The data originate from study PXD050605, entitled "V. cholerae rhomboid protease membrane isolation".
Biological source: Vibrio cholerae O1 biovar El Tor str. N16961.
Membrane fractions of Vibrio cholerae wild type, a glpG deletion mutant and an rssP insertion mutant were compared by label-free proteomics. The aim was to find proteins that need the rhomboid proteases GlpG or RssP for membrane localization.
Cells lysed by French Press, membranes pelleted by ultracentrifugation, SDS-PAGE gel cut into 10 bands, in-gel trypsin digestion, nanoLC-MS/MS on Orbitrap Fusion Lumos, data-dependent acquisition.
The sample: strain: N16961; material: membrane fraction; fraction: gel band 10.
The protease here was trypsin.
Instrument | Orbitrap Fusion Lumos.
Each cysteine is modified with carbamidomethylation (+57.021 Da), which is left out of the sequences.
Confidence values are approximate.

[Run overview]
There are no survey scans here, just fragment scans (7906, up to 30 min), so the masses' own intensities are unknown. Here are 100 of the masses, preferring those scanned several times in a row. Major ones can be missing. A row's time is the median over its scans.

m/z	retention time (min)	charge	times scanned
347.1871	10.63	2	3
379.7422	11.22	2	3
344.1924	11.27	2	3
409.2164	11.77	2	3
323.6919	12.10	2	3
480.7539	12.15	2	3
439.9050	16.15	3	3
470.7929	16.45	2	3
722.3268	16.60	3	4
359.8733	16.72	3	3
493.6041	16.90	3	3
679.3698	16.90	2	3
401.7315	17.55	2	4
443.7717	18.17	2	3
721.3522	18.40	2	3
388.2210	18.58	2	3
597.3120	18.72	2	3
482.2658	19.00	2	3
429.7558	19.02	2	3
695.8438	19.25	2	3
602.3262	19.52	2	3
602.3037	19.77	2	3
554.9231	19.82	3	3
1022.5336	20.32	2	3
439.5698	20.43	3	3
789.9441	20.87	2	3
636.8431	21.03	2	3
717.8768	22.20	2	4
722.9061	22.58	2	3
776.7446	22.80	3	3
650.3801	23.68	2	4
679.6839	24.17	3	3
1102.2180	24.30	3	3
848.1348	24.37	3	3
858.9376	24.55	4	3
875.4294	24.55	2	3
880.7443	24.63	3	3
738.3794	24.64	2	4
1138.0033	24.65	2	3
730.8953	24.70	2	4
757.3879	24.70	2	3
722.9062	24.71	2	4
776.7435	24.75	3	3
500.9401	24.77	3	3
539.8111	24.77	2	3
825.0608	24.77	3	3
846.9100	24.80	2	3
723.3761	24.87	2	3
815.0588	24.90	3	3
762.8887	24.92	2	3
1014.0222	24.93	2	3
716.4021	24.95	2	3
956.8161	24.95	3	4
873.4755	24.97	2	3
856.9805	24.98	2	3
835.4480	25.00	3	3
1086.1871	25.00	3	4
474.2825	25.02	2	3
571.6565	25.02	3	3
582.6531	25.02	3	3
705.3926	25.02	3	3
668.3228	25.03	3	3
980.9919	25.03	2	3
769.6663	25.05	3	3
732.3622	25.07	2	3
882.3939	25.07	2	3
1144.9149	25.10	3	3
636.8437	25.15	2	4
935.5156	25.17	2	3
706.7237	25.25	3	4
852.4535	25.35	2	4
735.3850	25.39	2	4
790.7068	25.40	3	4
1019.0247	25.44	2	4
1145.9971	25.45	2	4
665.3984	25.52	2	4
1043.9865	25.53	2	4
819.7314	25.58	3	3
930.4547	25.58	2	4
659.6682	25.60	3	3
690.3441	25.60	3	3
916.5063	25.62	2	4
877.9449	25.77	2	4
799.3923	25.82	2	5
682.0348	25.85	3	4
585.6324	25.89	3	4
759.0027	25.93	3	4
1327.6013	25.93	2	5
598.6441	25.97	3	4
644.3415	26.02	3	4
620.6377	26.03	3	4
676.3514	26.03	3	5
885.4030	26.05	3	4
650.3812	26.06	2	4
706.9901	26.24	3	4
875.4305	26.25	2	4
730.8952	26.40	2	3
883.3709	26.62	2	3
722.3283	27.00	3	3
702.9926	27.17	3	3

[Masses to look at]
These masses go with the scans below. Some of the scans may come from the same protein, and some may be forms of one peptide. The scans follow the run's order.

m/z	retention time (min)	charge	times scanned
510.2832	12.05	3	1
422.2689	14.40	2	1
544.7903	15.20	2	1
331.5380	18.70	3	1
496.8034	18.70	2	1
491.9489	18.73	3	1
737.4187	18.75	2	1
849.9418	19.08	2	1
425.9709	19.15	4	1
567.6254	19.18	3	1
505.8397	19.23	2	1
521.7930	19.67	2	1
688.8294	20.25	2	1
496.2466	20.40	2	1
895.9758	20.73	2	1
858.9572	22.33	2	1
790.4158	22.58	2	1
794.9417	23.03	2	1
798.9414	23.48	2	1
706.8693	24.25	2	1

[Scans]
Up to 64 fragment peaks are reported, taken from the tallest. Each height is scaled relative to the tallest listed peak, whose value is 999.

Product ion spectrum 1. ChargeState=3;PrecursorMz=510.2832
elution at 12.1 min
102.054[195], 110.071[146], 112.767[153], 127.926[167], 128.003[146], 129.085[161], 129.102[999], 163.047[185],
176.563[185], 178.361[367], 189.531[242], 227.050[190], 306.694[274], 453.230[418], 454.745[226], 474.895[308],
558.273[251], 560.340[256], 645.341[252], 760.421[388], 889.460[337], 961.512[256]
Ion assignments: 560.34 = y5, 760.42 = y7, 889.46 = y8, 129.10 = y1-H2O, 102.05 = immonium E
Matches:
- IKGQNVEEADAVKK - 60%
- something unlisted - 40%

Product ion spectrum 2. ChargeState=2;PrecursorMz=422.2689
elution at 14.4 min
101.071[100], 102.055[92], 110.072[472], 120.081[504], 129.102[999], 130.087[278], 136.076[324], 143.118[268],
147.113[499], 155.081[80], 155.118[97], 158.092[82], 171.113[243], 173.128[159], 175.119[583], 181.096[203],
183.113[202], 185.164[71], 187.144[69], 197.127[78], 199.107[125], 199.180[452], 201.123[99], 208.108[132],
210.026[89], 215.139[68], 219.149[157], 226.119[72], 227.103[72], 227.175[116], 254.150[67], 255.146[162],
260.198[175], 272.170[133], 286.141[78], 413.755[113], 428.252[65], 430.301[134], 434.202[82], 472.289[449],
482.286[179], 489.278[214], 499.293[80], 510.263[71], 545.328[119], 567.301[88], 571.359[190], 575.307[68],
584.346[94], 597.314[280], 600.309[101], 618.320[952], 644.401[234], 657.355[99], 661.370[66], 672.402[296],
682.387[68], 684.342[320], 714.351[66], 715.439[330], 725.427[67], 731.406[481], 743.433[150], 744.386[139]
Ion assignments: 147.11 = y1, 260.20 = y2, 430.30 = y4, 545.33 = y5, 644.40 = y6, 715.44 = y7, 584.35 = b6, 129.10 = y1-H2O, 130.09 = y1-NH3, 183.11 = b2-NH3, 199.11 = b4-NH3^2, 413.76 = parent-NH3^2
Matches:
- KAVDGLLK - 99%

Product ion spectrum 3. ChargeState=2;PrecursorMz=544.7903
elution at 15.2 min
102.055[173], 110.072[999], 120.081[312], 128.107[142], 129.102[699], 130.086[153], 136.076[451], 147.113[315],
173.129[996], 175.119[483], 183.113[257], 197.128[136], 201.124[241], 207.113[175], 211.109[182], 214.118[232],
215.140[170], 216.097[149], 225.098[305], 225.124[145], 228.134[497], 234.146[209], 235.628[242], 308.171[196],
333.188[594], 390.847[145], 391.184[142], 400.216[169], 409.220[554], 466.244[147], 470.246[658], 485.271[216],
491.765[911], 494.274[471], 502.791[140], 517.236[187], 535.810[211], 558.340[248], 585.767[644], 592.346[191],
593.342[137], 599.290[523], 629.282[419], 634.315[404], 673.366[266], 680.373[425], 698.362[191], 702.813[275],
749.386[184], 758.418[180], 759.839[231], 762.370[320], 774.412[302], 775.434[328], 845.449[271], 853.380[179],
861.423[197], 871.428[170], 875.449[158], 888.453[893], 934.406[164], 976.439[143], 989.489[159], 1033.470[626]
Ion assignments: 175.12 = y1, 333.19 = y3, 634.32 = y6, 762.37 = y7, 875.45 = y8, 214.12 = b3
Matches:
- GGVIQSVDASR - 90%

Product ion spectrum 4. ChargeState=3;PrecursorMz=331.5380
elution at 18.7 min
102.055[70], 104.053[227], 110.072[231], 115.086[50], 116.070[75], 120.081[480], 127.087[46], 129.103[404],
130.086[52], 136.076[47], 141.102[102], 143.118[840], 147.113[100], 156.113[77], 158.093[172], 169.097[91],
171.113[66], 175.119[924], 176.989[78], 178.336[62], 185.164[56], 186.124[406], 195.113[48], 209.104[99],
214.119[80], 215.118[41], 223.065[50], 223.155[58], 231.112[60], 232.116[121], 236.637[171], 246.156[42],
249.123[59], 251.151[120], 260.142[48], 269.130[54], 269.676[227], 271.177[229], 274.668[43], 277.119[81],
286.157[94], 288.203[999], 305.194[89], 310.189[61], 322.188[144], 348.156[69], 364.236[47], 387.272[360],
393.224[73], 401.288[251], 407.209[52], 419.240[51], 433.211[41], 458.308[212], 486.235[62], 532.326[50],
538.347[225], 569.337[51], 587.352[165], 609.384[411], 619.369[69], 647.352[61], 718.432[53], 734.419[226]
Ion assignments: 175.12 = y1, 288.20 = y2, 401.29 = y3, 538.35 = y4, 269.68 = y4^2, 609.38 = y5, 305.19 = y5^2, 171.11 = b2, 158.09 = y1-NH3, 271.18 = y2-NH3, 143.12 = a2, 186.12 = internal-NV-CO, 209.10 = internal-AH, 214.12 = internal-NV, 223.16 = internal-HL-CO, 251.15 = internal-HL, 322.19 = internal-AHL, 364.24 = internal-HLI, 110.07 = immonium H
Matches:
- GINVAHLIR - 99%
Likely interfering peptide: MKFEAVLR (3+), giving 260.14 = b2, 387.27 = y3, 407.21 = b3, 458.31 = y4, 587.35 = y5, 734.42 = y6

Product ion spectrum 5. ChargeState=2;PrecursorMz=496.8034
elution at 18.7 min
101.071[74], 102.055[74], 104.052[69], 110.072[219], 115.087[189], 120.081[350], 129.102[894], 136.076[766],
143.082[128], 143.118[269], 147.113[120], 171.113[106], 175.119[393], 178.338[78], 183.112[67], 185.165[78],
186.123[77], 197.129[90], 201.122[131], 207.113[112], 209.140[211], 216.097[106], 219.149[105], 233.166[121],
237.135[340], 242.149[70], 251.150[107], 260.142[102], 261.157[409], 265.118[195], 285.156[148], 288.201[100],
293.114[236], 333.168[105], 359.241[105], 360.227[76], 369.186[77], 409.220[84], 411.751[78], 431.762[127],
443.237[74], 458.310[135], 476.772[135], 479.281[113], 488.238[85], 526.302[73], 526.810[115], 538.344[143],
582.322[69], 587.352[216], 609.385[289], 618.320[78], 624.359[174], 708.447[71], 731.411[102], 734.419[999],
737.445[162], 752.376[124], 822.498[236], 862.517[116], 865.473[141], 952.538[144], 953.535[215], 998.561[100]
Same neutral mass as scan 4, at another charge and at about the same time. The peaks in common include scan 4's b2, y1, y2, y4 and y5.
Ion assignments: 175.12 = y1, 288.20 = y2, 538.34 = y4, 609.39 = y5, 708.45 = y6, 822.50 = y7, 411.75 = y7^2, 171.11 = b2, 285.16 = b3, 143.12 = a2, 110.07 = immonium H
Matches:
- GINVAHLIR - 99%
Likely interfering peptide: AAYEVSQLQHAIR (3+), giving 143.08 = b2, 359.24 = y3, 624.36 = y5, 737.45 = y6, 952.54 = y8

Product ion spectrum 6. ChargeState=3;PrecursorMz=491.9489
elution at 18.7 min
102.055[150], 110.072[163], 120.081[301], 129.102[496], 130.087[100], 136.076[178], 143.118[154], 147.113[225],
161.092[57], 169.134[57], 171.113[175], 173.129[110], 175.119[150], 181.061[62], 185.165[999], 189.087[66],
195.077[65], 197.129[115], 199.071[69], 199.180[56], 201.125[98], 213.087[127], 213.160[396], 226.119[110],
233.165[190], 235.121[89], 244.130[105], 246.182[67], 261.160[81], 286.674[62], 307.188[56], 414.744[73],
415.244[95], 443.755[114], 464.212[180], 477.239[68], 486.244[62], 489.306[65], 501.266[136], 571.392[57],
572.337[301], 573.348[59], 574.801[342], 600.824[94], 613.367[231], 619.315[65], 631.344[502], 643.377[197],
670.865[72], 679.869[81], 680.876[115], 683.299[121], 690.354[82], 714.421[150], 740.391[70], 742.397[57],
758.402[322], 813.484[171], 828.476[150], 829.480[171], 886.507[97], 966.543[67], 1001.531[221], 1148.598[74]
Ion assignments: 147.11 = y1, 246.18 = y2, 572.34 = y6, 286.67 = y6^2, 643.38 = y7, 758.40 = y8, 886.51 = y9, 443.76 = y9^2, 1001.53 = y10, 501.27 = y10^2, 1148.60 = y11, 574.80 = y11^2, 631.34 = y12^2, 680.88 = y13^2, 213.16 = b2, 129.10 = y1-H2O, 130.09 = y1-NH3, 740.39 = y8-H2O, 185.17 = a2, 173.13 = internal-TV-CO, 201.13 = internal-TV, 226.12 = internal-PAG, 233.17 = internal-IF-CO, 244.13 = internal-DK, 261.16 = internal-IF, 120.08 = immonium F
Matches:
- LVIFDKDAPAGTVK - 99%

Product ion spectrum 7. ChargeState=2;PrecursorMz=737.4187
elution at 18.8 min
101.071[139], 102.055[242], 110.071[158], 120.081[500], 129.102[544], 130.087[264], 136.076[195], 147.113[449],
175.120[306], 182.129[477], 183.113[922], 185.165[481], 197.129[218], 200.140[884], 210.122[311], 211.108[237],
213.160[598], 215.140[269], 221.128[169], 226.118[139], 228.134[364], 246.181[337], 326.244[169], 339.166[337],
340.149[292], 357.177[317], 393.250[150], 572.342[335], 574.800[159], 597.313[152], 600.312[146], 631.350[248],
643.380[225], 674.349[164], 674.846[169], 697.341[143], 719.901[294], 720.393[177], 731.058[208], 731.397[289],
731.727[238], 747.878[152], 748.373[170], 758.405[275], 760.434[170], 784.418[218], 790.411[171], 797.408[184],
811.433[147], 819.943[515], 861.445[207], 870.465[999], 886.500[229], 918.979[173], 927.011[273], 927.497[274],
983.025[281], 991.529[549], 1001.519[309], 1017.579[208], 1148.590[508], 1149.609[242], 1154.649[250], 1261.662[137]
The same neutral mass as scan 6, in a different charge state and at about the same time. Shared peaks include that scan's y2, y6, y7, y8, y9, y10, y11 and y11^2.
Ion assignments: 147.11 = y1, 246.18 = y2, 572.34 = y6, 643.38 = y7, 758.41 = y8, 886.50 = y9, 1001.52 = y10, 1148.59 = y11, 574.80 = y11^2, 213.16 = b2, 326.24 = b3, 129.10 = y1-H2O, 130.09 = y1-NH3, 185.17 = a2, 226.12 = internal-PAG, 120.08 = immonium F
Matches:
- LVIFDKDAPAGTVK - 99%
Likely interfering peptide: QVEITAENGLHTRPAAQFVK (3+), giving 228.13 = b2, 357.18 = b3, 393.25 = y3, 760.43 = y7, 1017.58 = y9, 1154.65 = y10

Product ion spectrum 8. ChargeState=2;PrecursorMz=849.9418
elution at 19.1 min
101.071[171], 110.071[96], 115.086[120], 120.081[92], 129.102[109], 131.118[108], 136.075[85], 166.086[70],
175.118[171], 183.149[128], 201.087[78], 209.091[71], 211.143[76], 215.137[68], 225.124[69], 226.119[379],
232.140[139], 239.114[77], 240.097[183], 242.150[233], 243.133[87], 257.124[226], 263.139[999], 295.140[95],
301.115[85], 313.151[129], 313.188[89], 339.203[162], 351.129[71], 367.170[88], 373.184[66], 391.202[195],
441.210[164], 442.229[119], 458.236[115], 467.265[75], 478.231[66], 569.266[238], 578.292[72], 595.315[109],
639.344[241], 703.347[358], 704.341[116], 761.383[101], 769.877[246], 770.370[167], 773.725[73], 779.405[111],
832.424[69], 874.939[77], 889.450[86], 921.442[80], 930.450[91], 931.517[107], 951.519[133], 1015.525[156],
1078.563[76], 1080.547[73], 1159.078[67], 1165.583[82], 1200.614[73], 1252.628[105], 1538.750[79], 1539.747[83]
Ion assignments: 391.20 = y3, 478.23 = y4, 703.35 = y6, 1015.53 = y10, 242.15 = b2, 313.19 = b3, 442.23 = b4, 129.10 = y1-H2O, 639.34 = y6-CH4SO, 225.12 = b2-NH3, 101.07 = immonium Q
Matches:
- LQAELEGAALPQSPM(+15.99)K - 90%

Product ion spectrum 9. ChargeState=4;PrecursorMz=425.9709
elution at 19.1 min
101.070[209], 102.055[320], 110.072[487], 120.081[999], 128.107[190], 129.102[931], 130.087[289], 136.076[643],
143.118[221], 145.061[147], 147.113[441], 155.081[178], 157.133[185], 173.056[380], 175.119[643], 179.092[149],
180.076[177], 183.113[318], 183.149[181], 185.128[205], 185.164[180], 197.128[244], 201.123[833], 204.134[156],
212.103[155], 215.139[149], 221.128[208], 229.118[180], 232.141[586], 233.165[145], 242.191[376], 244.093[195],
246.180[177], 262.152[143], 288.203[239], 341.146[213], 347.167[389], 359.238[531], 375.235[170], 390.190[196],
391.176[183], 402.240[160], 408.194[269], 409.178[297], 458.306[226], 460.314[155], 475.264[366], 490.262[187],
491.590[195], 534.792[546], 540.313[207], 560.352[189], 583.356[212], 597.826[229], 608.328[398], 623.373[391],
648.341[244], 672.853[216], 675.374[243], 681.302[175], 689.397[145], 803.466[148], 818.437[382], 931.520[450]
Ion assignments: 175.12 = y1, 232.14 = y2, 347.17 = y3, 475.26 = y4, 689.40 = y6, 818.44 = y7, 931.52 = y8, 534.79 = y9^2, 608.33 = y10^2, 672.85 = y11^2, 491.59 = y13^3, 229.12 = b2, 201.12 = a2, 244.09 = internal-DGA, 102.06 = immonium E, 110.07 = immonium H, 120.08 = immonium F
Matches:
- LDGAEFHLETLKDGR - 99%

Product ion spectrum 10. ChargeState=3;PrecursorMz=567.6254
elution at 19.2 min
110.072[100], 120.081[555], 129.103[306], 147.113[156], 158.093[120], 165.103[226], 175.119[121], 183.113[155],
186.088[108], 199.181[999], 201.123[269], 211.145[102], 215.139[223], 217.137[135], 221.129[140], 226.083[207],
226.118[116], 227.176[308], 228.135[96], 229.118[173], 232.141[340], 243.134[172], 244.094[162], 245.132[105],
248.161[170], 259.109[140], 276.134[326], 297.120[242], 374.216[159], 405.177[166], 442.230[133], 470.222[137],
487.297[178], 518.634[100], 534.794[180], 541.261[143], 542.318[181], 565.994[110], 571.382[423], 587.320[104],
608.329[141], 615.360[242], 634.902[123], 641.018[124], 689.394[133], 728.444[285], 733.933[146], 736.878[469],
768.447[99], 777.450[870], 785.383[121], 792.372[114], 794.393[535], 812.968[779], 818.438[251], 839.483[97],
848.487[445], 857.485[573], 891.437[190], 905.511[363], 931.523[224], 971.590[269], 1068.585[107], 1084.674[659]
Same neutral mass as scan 9, at another charge and at about the same time. Recurring here: scan 9's b2, y1, y2, y6, y7, y8, y9^2 and y10^2.
Ion assignments: 175.12 = y1, 232.14 = y2, 689.39 = y6, 818.44 = y7, 931.52 = y8, 1068.59 = y9, 534.79 = y9^2, 608.33 = y10^2, 736.88 = y13^2, 794.39 = y14^2, 229.12 = b2, 158.09 = y1-NH3, 785.38 = y14-H2O^2, 201.12 = a2, 244.09 = internal-DGA, 110.07 = immonium H, 120.08 = immonium F
Matches:
- LDGAEFHLETLKDGR - 99%
Likely interfering peptide: FQELQLAAGR (2+), giving 276.13 = b2, 374.22 = y4, 405.18 = b3, 487.30 = y5, 615.36 = y6, 728.44 = y7, 857.49 = y8

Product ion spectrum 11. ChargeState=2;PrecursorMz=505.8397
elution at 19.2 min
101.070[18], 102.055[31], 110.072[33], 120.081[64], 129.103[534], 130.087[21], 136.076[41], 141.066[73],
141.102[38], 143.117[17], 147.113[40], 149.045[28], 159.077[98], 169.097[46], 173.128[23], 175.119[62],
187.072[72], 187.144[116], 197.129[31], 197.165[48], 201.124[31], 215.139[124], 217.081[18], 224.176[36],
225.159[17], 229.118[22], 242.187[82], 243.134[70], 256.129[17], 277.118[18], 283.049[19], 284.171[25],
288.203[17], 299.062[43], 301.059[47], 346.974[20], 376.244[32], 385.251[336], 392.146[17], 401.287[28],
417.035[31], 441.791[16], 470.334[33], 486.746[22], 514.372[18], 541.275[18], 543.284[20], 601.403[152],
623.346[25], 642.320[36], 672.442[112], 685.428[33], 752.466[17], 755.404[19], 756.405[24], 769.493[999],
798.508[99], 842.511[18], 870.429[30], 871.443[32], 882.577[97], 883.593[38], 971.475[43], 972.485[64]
Ion assignments: 175.12 = y1, 288.20 = y2, 401.29 = y3, 514.37 = y4, 601.40 = y5, 672.44 = y6, 769.49 = y7, 385.25 = y7^2, 882.58 = y8, 441.79 = y8^2, 242.19 = b2, 752.47 = y7-NH3, 376.24 = y7-H2O^2, 224.18 = b2-H2O, 225.16 = b2-NH3, 197.13 = b4-NH3^2, 141.07 = internal-AS-H2O, 141.10 = internal-PA-CO, 159.08 = internal-AS, 169.10 = internal-PA, 173.13 = internal-SI-CO, 201.12 = internal-SI, 256.13 = internal-PAS
Matches:
- KLPASIILR - 99%
Likely interfering peptide: GELEITDLTEQHK (3+), giving 147.11 = y1, 187.07 = b2, 284.17 = y2, 541.28 = y4, 642.32 = y5, 755.40 = y6, 870.43 = y7, 871.44 = b8, 971.48 = y8, 972.49 = b9

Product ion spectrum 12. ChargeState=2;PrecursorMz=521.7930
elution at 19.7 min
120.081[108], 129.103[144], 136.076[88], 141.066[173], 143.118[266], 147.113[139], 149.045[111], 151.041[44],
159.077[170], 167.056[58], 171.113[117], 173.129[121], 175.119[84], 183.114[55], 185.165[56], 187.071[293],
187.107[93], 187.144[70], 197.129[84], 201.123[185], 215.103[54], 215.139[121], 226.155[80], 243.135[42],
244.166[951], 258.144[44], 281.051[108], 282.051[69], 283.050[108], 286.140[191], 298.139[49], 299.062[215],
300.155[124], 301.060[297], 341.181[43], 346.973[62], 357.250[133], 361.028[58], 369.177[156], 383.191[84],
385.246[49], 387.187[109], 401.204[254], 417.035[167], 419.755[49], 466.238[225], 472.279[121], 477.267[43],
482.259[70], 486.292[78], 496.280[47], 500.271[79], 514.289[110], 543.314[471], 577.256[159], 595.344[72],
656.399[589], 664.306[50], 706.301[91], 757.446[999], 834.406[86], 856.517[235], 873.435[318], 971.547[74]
Ion assignments: 147.11 = y1, 244.17 = y2, 357.25 = y3, 472.28 = y4, 543.31 = y5, 656.40 = y6, 757.45 = y7, 856.52 = y8, 971.55 = y9, 187.07 = b2, 286.14 = b3, 387.19 = b4, 500.27 = b5, 129.10 = y1-H2O, 226.16 = y2-H2O, 419.76 = y8-H2O^2, 477.27 = y9-H2O^2, 369.18 = b4-H2O, 482.26 = b5-H2O, 159.08 = a2, 258.14 = a3, 173.13 = internal-VT-CO, 183.11 = internal-VT-H2O, 187.11 = internal-DV-CO, 187.14 = internal-TL-CO, 197.13 = internal-TL-H2O, 201.12 = internal-VT, 215.10 = internal-DV, 215.14 = internal-TL, 300.16 = internal-LAD, 385.25 = internal-VTLA, 401.20 = internal-TLAD
Matches:
- ADVTLADIPK - 99%

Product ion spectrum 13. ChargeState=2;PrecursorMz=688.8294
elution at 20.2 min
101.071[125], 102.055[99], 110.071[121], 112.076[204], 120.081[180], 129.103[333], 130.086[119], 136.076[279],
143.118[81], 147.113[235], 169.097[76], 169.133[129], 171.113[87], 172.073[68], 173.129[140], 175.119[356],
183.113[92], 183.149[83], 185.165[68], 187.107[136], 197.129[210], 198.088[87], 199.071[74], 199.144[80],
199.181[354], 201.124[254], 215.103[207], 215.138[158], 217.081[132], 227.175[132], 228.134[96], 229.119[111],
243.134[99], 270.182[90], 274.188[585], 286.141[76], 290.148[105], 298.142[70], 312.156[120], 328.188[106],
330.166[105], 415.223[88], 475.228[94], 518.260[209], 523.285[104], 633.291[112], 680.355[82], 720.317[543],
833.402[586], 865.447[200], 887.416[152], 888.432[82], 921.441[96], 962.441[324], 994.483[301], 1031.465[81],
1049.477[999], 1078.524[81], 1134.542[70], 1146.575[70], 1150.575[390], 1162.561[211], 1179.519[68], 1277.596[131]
Ion assignments: 175.12 = y1, 274.19 = y2, 518.26 = y4, 633.29 = y5, 720.32 = y6, 833.40 = y7, 962.44 = y8, 1049.48 = y9, 1162.56 = y10, 1277.60 = y11, 215.10 = b2, 328.19 = b3, 415.22 = b4, 1031.47 = y9-H2O, 187.11 = a2, 173.13 = internal-IS-CO, 183.11 = internal-IS-H2O, 199.07 = internal-SE-H2O, 201.12 = internal-IS, 215.14 = internal-EL-CO, 217.08 = internal-SE, 229.12 = internal-DI, 243.13 = internal-EL, 312.16 = internal-ISE-H2O, 330.17 = internal-ISE, 102.06 = immonium E
Matches:
- VDISELSDEDVR - 99%

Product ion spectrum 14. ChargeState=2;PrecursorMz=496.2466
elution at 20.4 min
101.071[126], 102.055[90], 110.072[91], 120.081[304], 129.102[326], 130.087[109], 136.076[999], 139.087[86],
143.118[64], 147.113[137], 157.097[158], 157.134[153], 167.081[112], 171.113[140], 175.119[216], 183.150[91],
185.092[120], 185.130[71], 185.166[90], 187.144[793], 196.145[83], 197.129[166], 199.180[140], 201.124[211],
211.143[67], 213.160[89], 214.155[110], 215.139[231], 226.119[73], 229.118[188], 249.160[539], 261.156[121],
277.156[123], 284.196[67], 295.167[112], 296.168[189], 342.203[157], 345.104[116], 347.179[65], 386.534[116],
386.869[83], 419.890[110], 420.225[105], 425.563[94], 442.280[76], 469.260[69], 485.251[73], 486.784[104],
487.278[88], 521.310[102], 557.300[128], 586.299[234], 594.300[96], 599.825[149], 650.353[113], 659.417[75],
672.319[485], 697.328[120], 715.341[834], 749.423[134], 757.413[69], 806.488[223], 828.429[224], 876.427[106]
Ion assignments: 175.12 = y1, 485.25 = y3, 586.30 = y4, 715.34 = y5, 828.43 = y6, 277.16 = b2, 697.33 = y5-H2O, 249.16 = a2, 102.06 = immonium E, 120.08 = immonium F, 136.08 = immonium Y
Matches:
- YLETYFR - 99%

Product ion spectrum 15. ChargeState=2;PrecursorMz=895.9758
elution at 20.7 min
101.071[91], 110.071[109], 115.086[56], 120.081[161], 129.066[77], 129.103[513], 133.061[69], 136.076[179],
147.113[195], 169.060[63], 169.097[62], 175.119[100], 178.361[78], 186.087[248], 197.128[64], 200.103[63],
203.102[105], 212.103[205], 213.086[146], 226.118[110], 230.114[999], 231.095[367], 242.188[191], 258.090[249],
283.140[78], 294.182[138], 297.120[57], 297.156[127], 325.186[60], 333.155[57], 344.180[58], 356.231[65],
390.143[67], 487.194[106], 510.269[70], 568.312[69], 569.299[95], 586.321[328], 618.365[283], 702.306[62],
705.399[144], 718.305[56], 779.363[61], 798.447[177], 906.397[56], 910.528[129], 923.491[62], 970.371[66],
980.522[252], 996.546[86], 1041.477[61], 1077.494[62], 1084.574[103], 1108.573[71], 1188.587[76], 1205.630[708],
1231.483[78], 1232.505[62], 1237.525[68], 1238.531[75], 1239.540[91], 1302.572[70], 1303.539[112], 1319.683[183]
Ion assignments: 147.11 = y1, 294.18 = y2, 618.37 = y5, 705.40 = y6, 923.49 = y8, 980.52 = y9, 1108.57 = y10, 1205.63 = y11, 1319.68 = y12, 231.10 = b2, 344.18 = b3, 586.32 = b5, 129.10 = y1-H2O, 1188.59 = y11-NH3, 213.09 = b2-H2O, 568.31 = b5-H2O, 569.30 = b5-NH3, 203.10 = a2, 283.14 = internal-PQG, 325.19 = internal-PNL, 333.16 = internal-QGF, 356.23 = internal-LKN, 101.07 = immonium Q, 120.08 = immonium F
Matches:
- TELKNPQGFASPNLFK - 99%

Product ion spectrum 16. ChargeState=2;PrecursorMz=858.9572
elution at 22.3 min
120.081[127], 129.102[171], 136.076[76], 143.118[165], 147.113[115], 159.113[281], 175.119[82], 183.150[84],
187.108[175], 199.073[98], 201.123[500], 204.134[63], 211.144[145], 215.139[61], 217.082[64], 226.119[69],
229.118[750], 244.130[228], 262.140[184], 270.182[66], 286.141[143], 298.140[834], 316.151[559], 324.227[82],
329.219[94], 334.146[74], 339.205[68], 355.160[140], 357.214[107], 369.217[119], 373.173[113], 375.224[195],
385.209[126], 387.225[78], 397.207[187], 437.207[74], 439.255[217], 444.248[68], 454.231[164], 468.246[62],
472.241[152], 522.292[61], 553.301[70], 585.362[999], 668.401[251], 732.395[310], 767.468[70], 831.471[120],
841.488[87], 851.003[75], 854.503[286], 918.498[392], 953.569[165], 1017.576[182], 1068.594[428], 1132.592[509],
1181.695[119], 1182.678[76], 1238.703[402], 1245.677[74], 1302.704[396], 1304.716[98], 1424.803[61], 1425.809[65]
Ion assignments: 147.11 = y1, 262.14 = y2, 375.22 = y3, 585.36 = y5, 732.40 = y6, 831.47 = y7, 918.50 = y8, 1132.59 = y10, 1245.68 = y11, 1302.70 = y12, 229.12 = b2, 316.15 = b3, 472.24 = b5, 129.10 = y1-H2O, 244.13 = y2-H2O, 357.21 = y3-H2O, 668.40 = y6-CH4SO, 767.47 = y7-CH4SO, 854.50 = y8-CH4SO, 953.57 = y9-CH4SO, 1068.59 = y10-CH4SO, 1238.70 = y12-CH4SO, 1424.80 = y14-CH4SO, 298.14 = b3-H2O, 397.21 = b4-H2O, 454.23 = b5-H2O, 201.12 = a2, 444.25 = a5, 159.11 = internal-SV-CO, 183.15 = internal-PL-CO, 187.11 = internal-SV, 199.07 = internal-ES-H2O, 211.14 = internal-PL, 217.08 = internal-ES, 270.18 = internal-VGI, 286.14 = internal-GID, 324.23 = internal-PLL, 334.15 = internal-SVM(+15.99), 373.17 = internal-ESVG, 385.21 = internal-VGID, 439.26 = internal-PLLD, 1425.81 = y14-CH4SO+i
Matches:
- VESVGIDVSVM(+15.99)PLLDK - 99%

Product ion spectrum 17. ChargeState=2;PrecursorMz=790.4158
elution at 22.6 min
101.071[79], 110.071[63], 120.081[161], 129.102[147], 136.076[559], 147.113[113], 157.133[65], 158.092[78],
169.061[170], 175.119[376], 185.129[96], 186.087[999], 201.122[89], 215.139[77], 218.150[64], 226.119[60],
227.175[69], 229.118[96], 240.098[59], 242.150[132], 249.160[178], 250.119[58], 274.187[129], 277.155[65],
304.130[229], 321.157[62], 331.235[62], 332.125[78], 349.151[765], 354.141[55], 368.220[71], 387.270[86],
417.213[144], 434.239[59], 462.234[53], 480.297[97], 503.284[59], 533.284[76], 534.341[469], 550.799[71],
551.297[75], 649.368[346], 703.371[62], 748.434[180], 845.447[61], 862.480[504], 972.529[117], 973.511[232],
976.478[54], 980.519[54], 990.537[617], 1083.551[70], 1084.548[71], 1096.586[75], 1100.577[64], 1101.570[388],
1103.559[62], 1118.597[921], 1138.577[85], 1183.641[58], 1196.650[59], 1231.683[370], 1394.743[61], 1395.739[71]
Ion assignments: 175.12 = y1, 274.19 = y2, 387.27 = y3, 534.34 = y4, 649.37 = y5, 748.43 = y6, 862.48 = y7, 990.54 = y8, 1118.60 = y9, 1231.68 = y10, 1394.74 = y11, 186.09 = b2, 349.15 = b3, 462.23 = b4, 845.45 = y7-NH3, 972.53 = y8-H2O, 973.51 = y8-NH3, 1100.58 = y9-H2O, 1101.57 = y9-NH3, 550.80 = y9-H2O^2, 169.06 = b2-NH3, 332.13 = b3-NH3, 158.09 = a2, 321.16 = a3, 434.24 = a4, 242.15 = internal-LQ, 249.16 = internal-YL-CO, 277.16 = internal-YL, 101.07 = immonium Q, 120.08 = immonium F, 136.08 = immonium Y, 551.30 = y9-H2O^2+i, 1395.74 = y11+i
Matches:
- ANYLQQNVDFLVR - 99%

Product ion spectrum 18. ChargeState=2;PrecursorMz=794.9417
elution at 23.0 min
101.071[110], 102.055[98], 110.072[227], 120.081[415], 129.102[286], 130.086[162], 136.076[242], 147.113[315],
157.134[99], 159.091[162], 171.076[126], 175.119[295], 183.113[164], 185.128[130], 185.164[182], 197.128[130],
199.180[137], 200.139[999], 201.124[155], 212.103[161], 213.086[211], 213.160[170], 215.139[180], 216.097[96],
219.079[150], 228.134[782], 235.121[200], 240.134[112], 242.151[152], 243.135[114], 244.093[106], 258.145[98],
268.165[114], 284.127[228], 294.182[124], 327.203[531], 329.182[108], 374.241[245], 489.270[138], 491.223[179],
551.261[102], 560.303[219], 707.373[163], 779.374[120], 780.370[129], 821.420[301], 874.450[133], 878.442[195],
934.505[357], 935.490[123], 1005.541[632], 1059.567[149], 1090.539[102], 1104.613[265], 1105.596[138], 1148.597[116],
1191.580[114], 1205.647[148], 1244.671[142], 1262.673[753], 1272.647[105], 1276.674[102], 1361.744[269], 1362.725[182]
Ion assignments: 147.11 = y1, 374.24 = y4, 489.27 = y5, 560.30 = y6, 707.37 = y7, 821.42 = y8, 934.51 = y9, 1005.54 = y10, 1104.61 = y11, 1205.65 = y12, 1262.67 = y13, 1361.74 = y14, 228.13 = b2, 327.20 = b3, 1272.65 = b13, 129.10 = y1-H2O, 130.09 = y1-NH3, 1244.67 = y13-H2O, 200.14 = a2, 157.13 = internal-AI-CO, 183.11 = internal-TV-H2O, 185.13 = internal-AI, 185.16 = internal-LV-CO, 201.12 = internal-TV, 213.16 = internal-LV, 240.13 = internal-VGT-H2O, 244.09 = internal-ADG, 258.15 = internal-VGT, 329.18 = internal-GTVA, 120.08 = immonium F
Matches:
- NLVGTVAINFADGAVK - 99%

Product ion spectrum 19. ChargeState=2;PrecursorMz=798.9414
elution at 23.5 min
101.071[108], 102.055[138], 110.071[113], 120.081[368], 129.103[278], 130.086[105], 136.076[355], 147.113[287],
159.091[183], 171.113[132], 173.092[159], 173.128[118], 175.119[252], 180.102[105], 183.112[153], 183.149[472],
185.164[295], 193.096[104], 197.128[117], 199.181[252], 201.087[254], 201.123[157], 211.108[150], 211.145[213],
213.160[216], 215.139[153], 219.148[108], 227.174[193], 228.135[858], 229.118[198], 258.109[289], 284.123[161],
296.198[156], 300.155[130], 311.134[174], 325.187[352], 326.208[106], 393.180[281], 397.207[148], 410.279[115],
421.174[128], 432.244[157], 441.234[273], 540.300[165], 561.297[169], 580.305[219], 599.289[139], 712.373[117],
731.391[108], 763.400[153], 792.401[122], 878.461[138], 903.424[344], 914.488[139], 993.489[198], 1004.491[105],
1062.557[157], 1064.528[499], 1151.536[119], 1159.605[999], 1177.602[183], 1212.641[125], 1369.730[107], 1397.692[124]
Ion assignments: 147.11 = y1, 763.40 = y7, 1062.56 = y10, 1159.61 = y11, 580.31 = y11^2, 1369.73 = y13, 228.14 = b2, 325.19 = b3, 129.10 = y1-H2O, 130.09 = y1-NH3, 211.11 = b2-NH3, 284.12 = internal-PGE, 300.16 = internal-GEI, 397.21 = internal-LPGE, 599.29 = internal-PGEIMA, 102.06 = immonium E
Matches:
- INPLPGEIMALAETK - 90%

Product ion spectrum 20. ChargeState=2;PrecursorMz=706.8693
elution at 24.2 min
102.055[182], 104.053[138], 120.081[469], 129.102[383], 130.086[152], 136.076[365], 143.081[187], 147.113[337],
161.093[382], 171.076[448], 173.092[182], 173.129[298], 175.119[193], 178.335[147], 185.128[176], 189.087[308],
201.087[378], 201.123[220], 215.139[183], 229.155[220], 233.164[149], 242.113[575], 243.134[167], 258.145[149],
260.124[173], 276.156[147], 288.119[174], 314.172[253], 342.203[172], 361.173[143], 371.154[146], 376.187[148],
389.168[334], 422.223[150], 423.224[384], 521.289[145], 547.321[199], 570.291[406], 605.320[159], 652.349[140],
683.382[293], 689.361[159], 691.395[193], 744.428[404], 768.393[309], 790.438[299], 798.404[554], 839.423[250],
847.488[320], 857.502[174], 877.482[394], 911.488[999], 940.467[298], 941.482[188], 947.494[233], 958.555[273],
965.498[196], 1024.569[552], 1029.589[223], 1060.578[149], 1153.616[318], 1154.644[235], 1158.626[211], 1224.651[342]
Ion assignments: 147.11 = y1, 276.16 = y2, 423.22 = y3, 570.29 = y4, 683.38 = y5, 798.40 = y6, 911.49 = y7, 1024.57 = y8, 1153.62 = y9, 1224.65 = y10, 189.09 = b2, 260.12 = b3, 389.17 = b4, 129.10 = y1-H2O, 130.09 = y1-NH3, 258.15 = y2-H2O, 171.08 = b2-H2O, 242.11 = b3-H2O, 371.15 = b4-H2O, 161.09 = a2, 361.17 = a4, 173.09 = internal-AE-CO, 201.09 = internal-AE, 215.14 = internal-EI-CO, 243.13 = internal-EI, 288.12 = internal-SAE, 314.17 = internal-AEI, 342.20 = internal-ILD, 376.19 = internal-DIF, 102.06 = immonium E, 120.08 = immonium F
Matches:
- TSAEILDIFFEK - 99%
Likely interfering peptide: KKDELPSVM(+15.99)GGLGVAVVSTSK (3+), giving 422.22 = y4, 521.29 = y5, 691.40 = y7, 847.49 = y9

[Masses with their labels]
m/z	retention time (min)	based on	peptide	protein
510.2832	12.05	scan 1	IKGQNVEEADAVKK (uncertain)	AsmA protein (Q9KT66), if the peptide is right
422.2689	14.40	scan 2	KAVDGLLK	AsmA protein (Q9KT66)
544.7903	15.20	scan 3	GGVIQSVDASR	rpoB
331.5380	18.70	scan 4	GINVAHLIR	AsmA protein (Q9KT66)
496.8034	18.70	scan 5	GINVAHLIR	AsmA protein (Q9KT66)
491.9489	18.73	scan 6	LVIFDKDAPAGTVK	rpoB
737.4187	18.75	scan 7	LVIFDKDAPAGTVK	rpoB
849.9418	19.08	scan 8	LQAELEGAALPQSPM(+15.99)K	AsmA protein (Q9KT66)
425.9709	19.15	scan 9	LDGAEFHLETLKDGR	AsmA protein (Q9KT66)
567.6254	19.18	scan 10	LDGAEFHLETLKDGR	AsmA protein (Q9KT66)
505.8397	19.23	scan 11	KLPASIILR	rpoB
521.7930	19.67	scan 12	ADVTLADIPK	AsmA protein (Q9KT66)
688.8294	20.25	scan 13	VDISELSDEDVR	rpoB
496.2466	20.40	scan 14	YLETYFR	YicC family protein (Q9KVD7)
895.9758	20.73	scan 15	TELKNPQGFASPNLFK	AsmA protein (Q9KT66)
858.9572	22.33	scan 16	VESVGIDVSVM(+15.99)PLLDK	AsmA protein (Q9KT66)
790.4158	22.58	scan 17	ANYLQQNVDFLVR	AsmA protein (Q9KT66)
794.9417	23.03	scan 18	NLVGTVAINFADGAVK	AsmA protein (Q9KT66)
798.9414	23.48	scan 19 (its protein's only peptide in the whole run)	INPLPGEIMALAETK	DamX-related protein (Q9KNV3) (rests on one peptide)
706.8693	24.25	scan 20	TSAEILDIFFEK	rpoB

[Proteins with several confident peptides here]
- Scans 2, 4, 5, 8, 9, 10, 12, 15, 16, 17 and 18: 9 peptides of AsmA protein (VC_1039, Q9KT66). These scans cover residues 68-99, 108-122, 307-322, 356-365, 530-554, 610-622 and 692-699 of its 703 residues. Scan 1 may belong here too.
- Scans 3, 6, 7, 11, 13 and 20: 5 peptides of DNA-directed RNA polymerase subunit beta (rpoB, Q9KV30). These scans cover residues 102-115, 203-211, 216-227, 721-731 and 1158-1169 of its 1341 residues.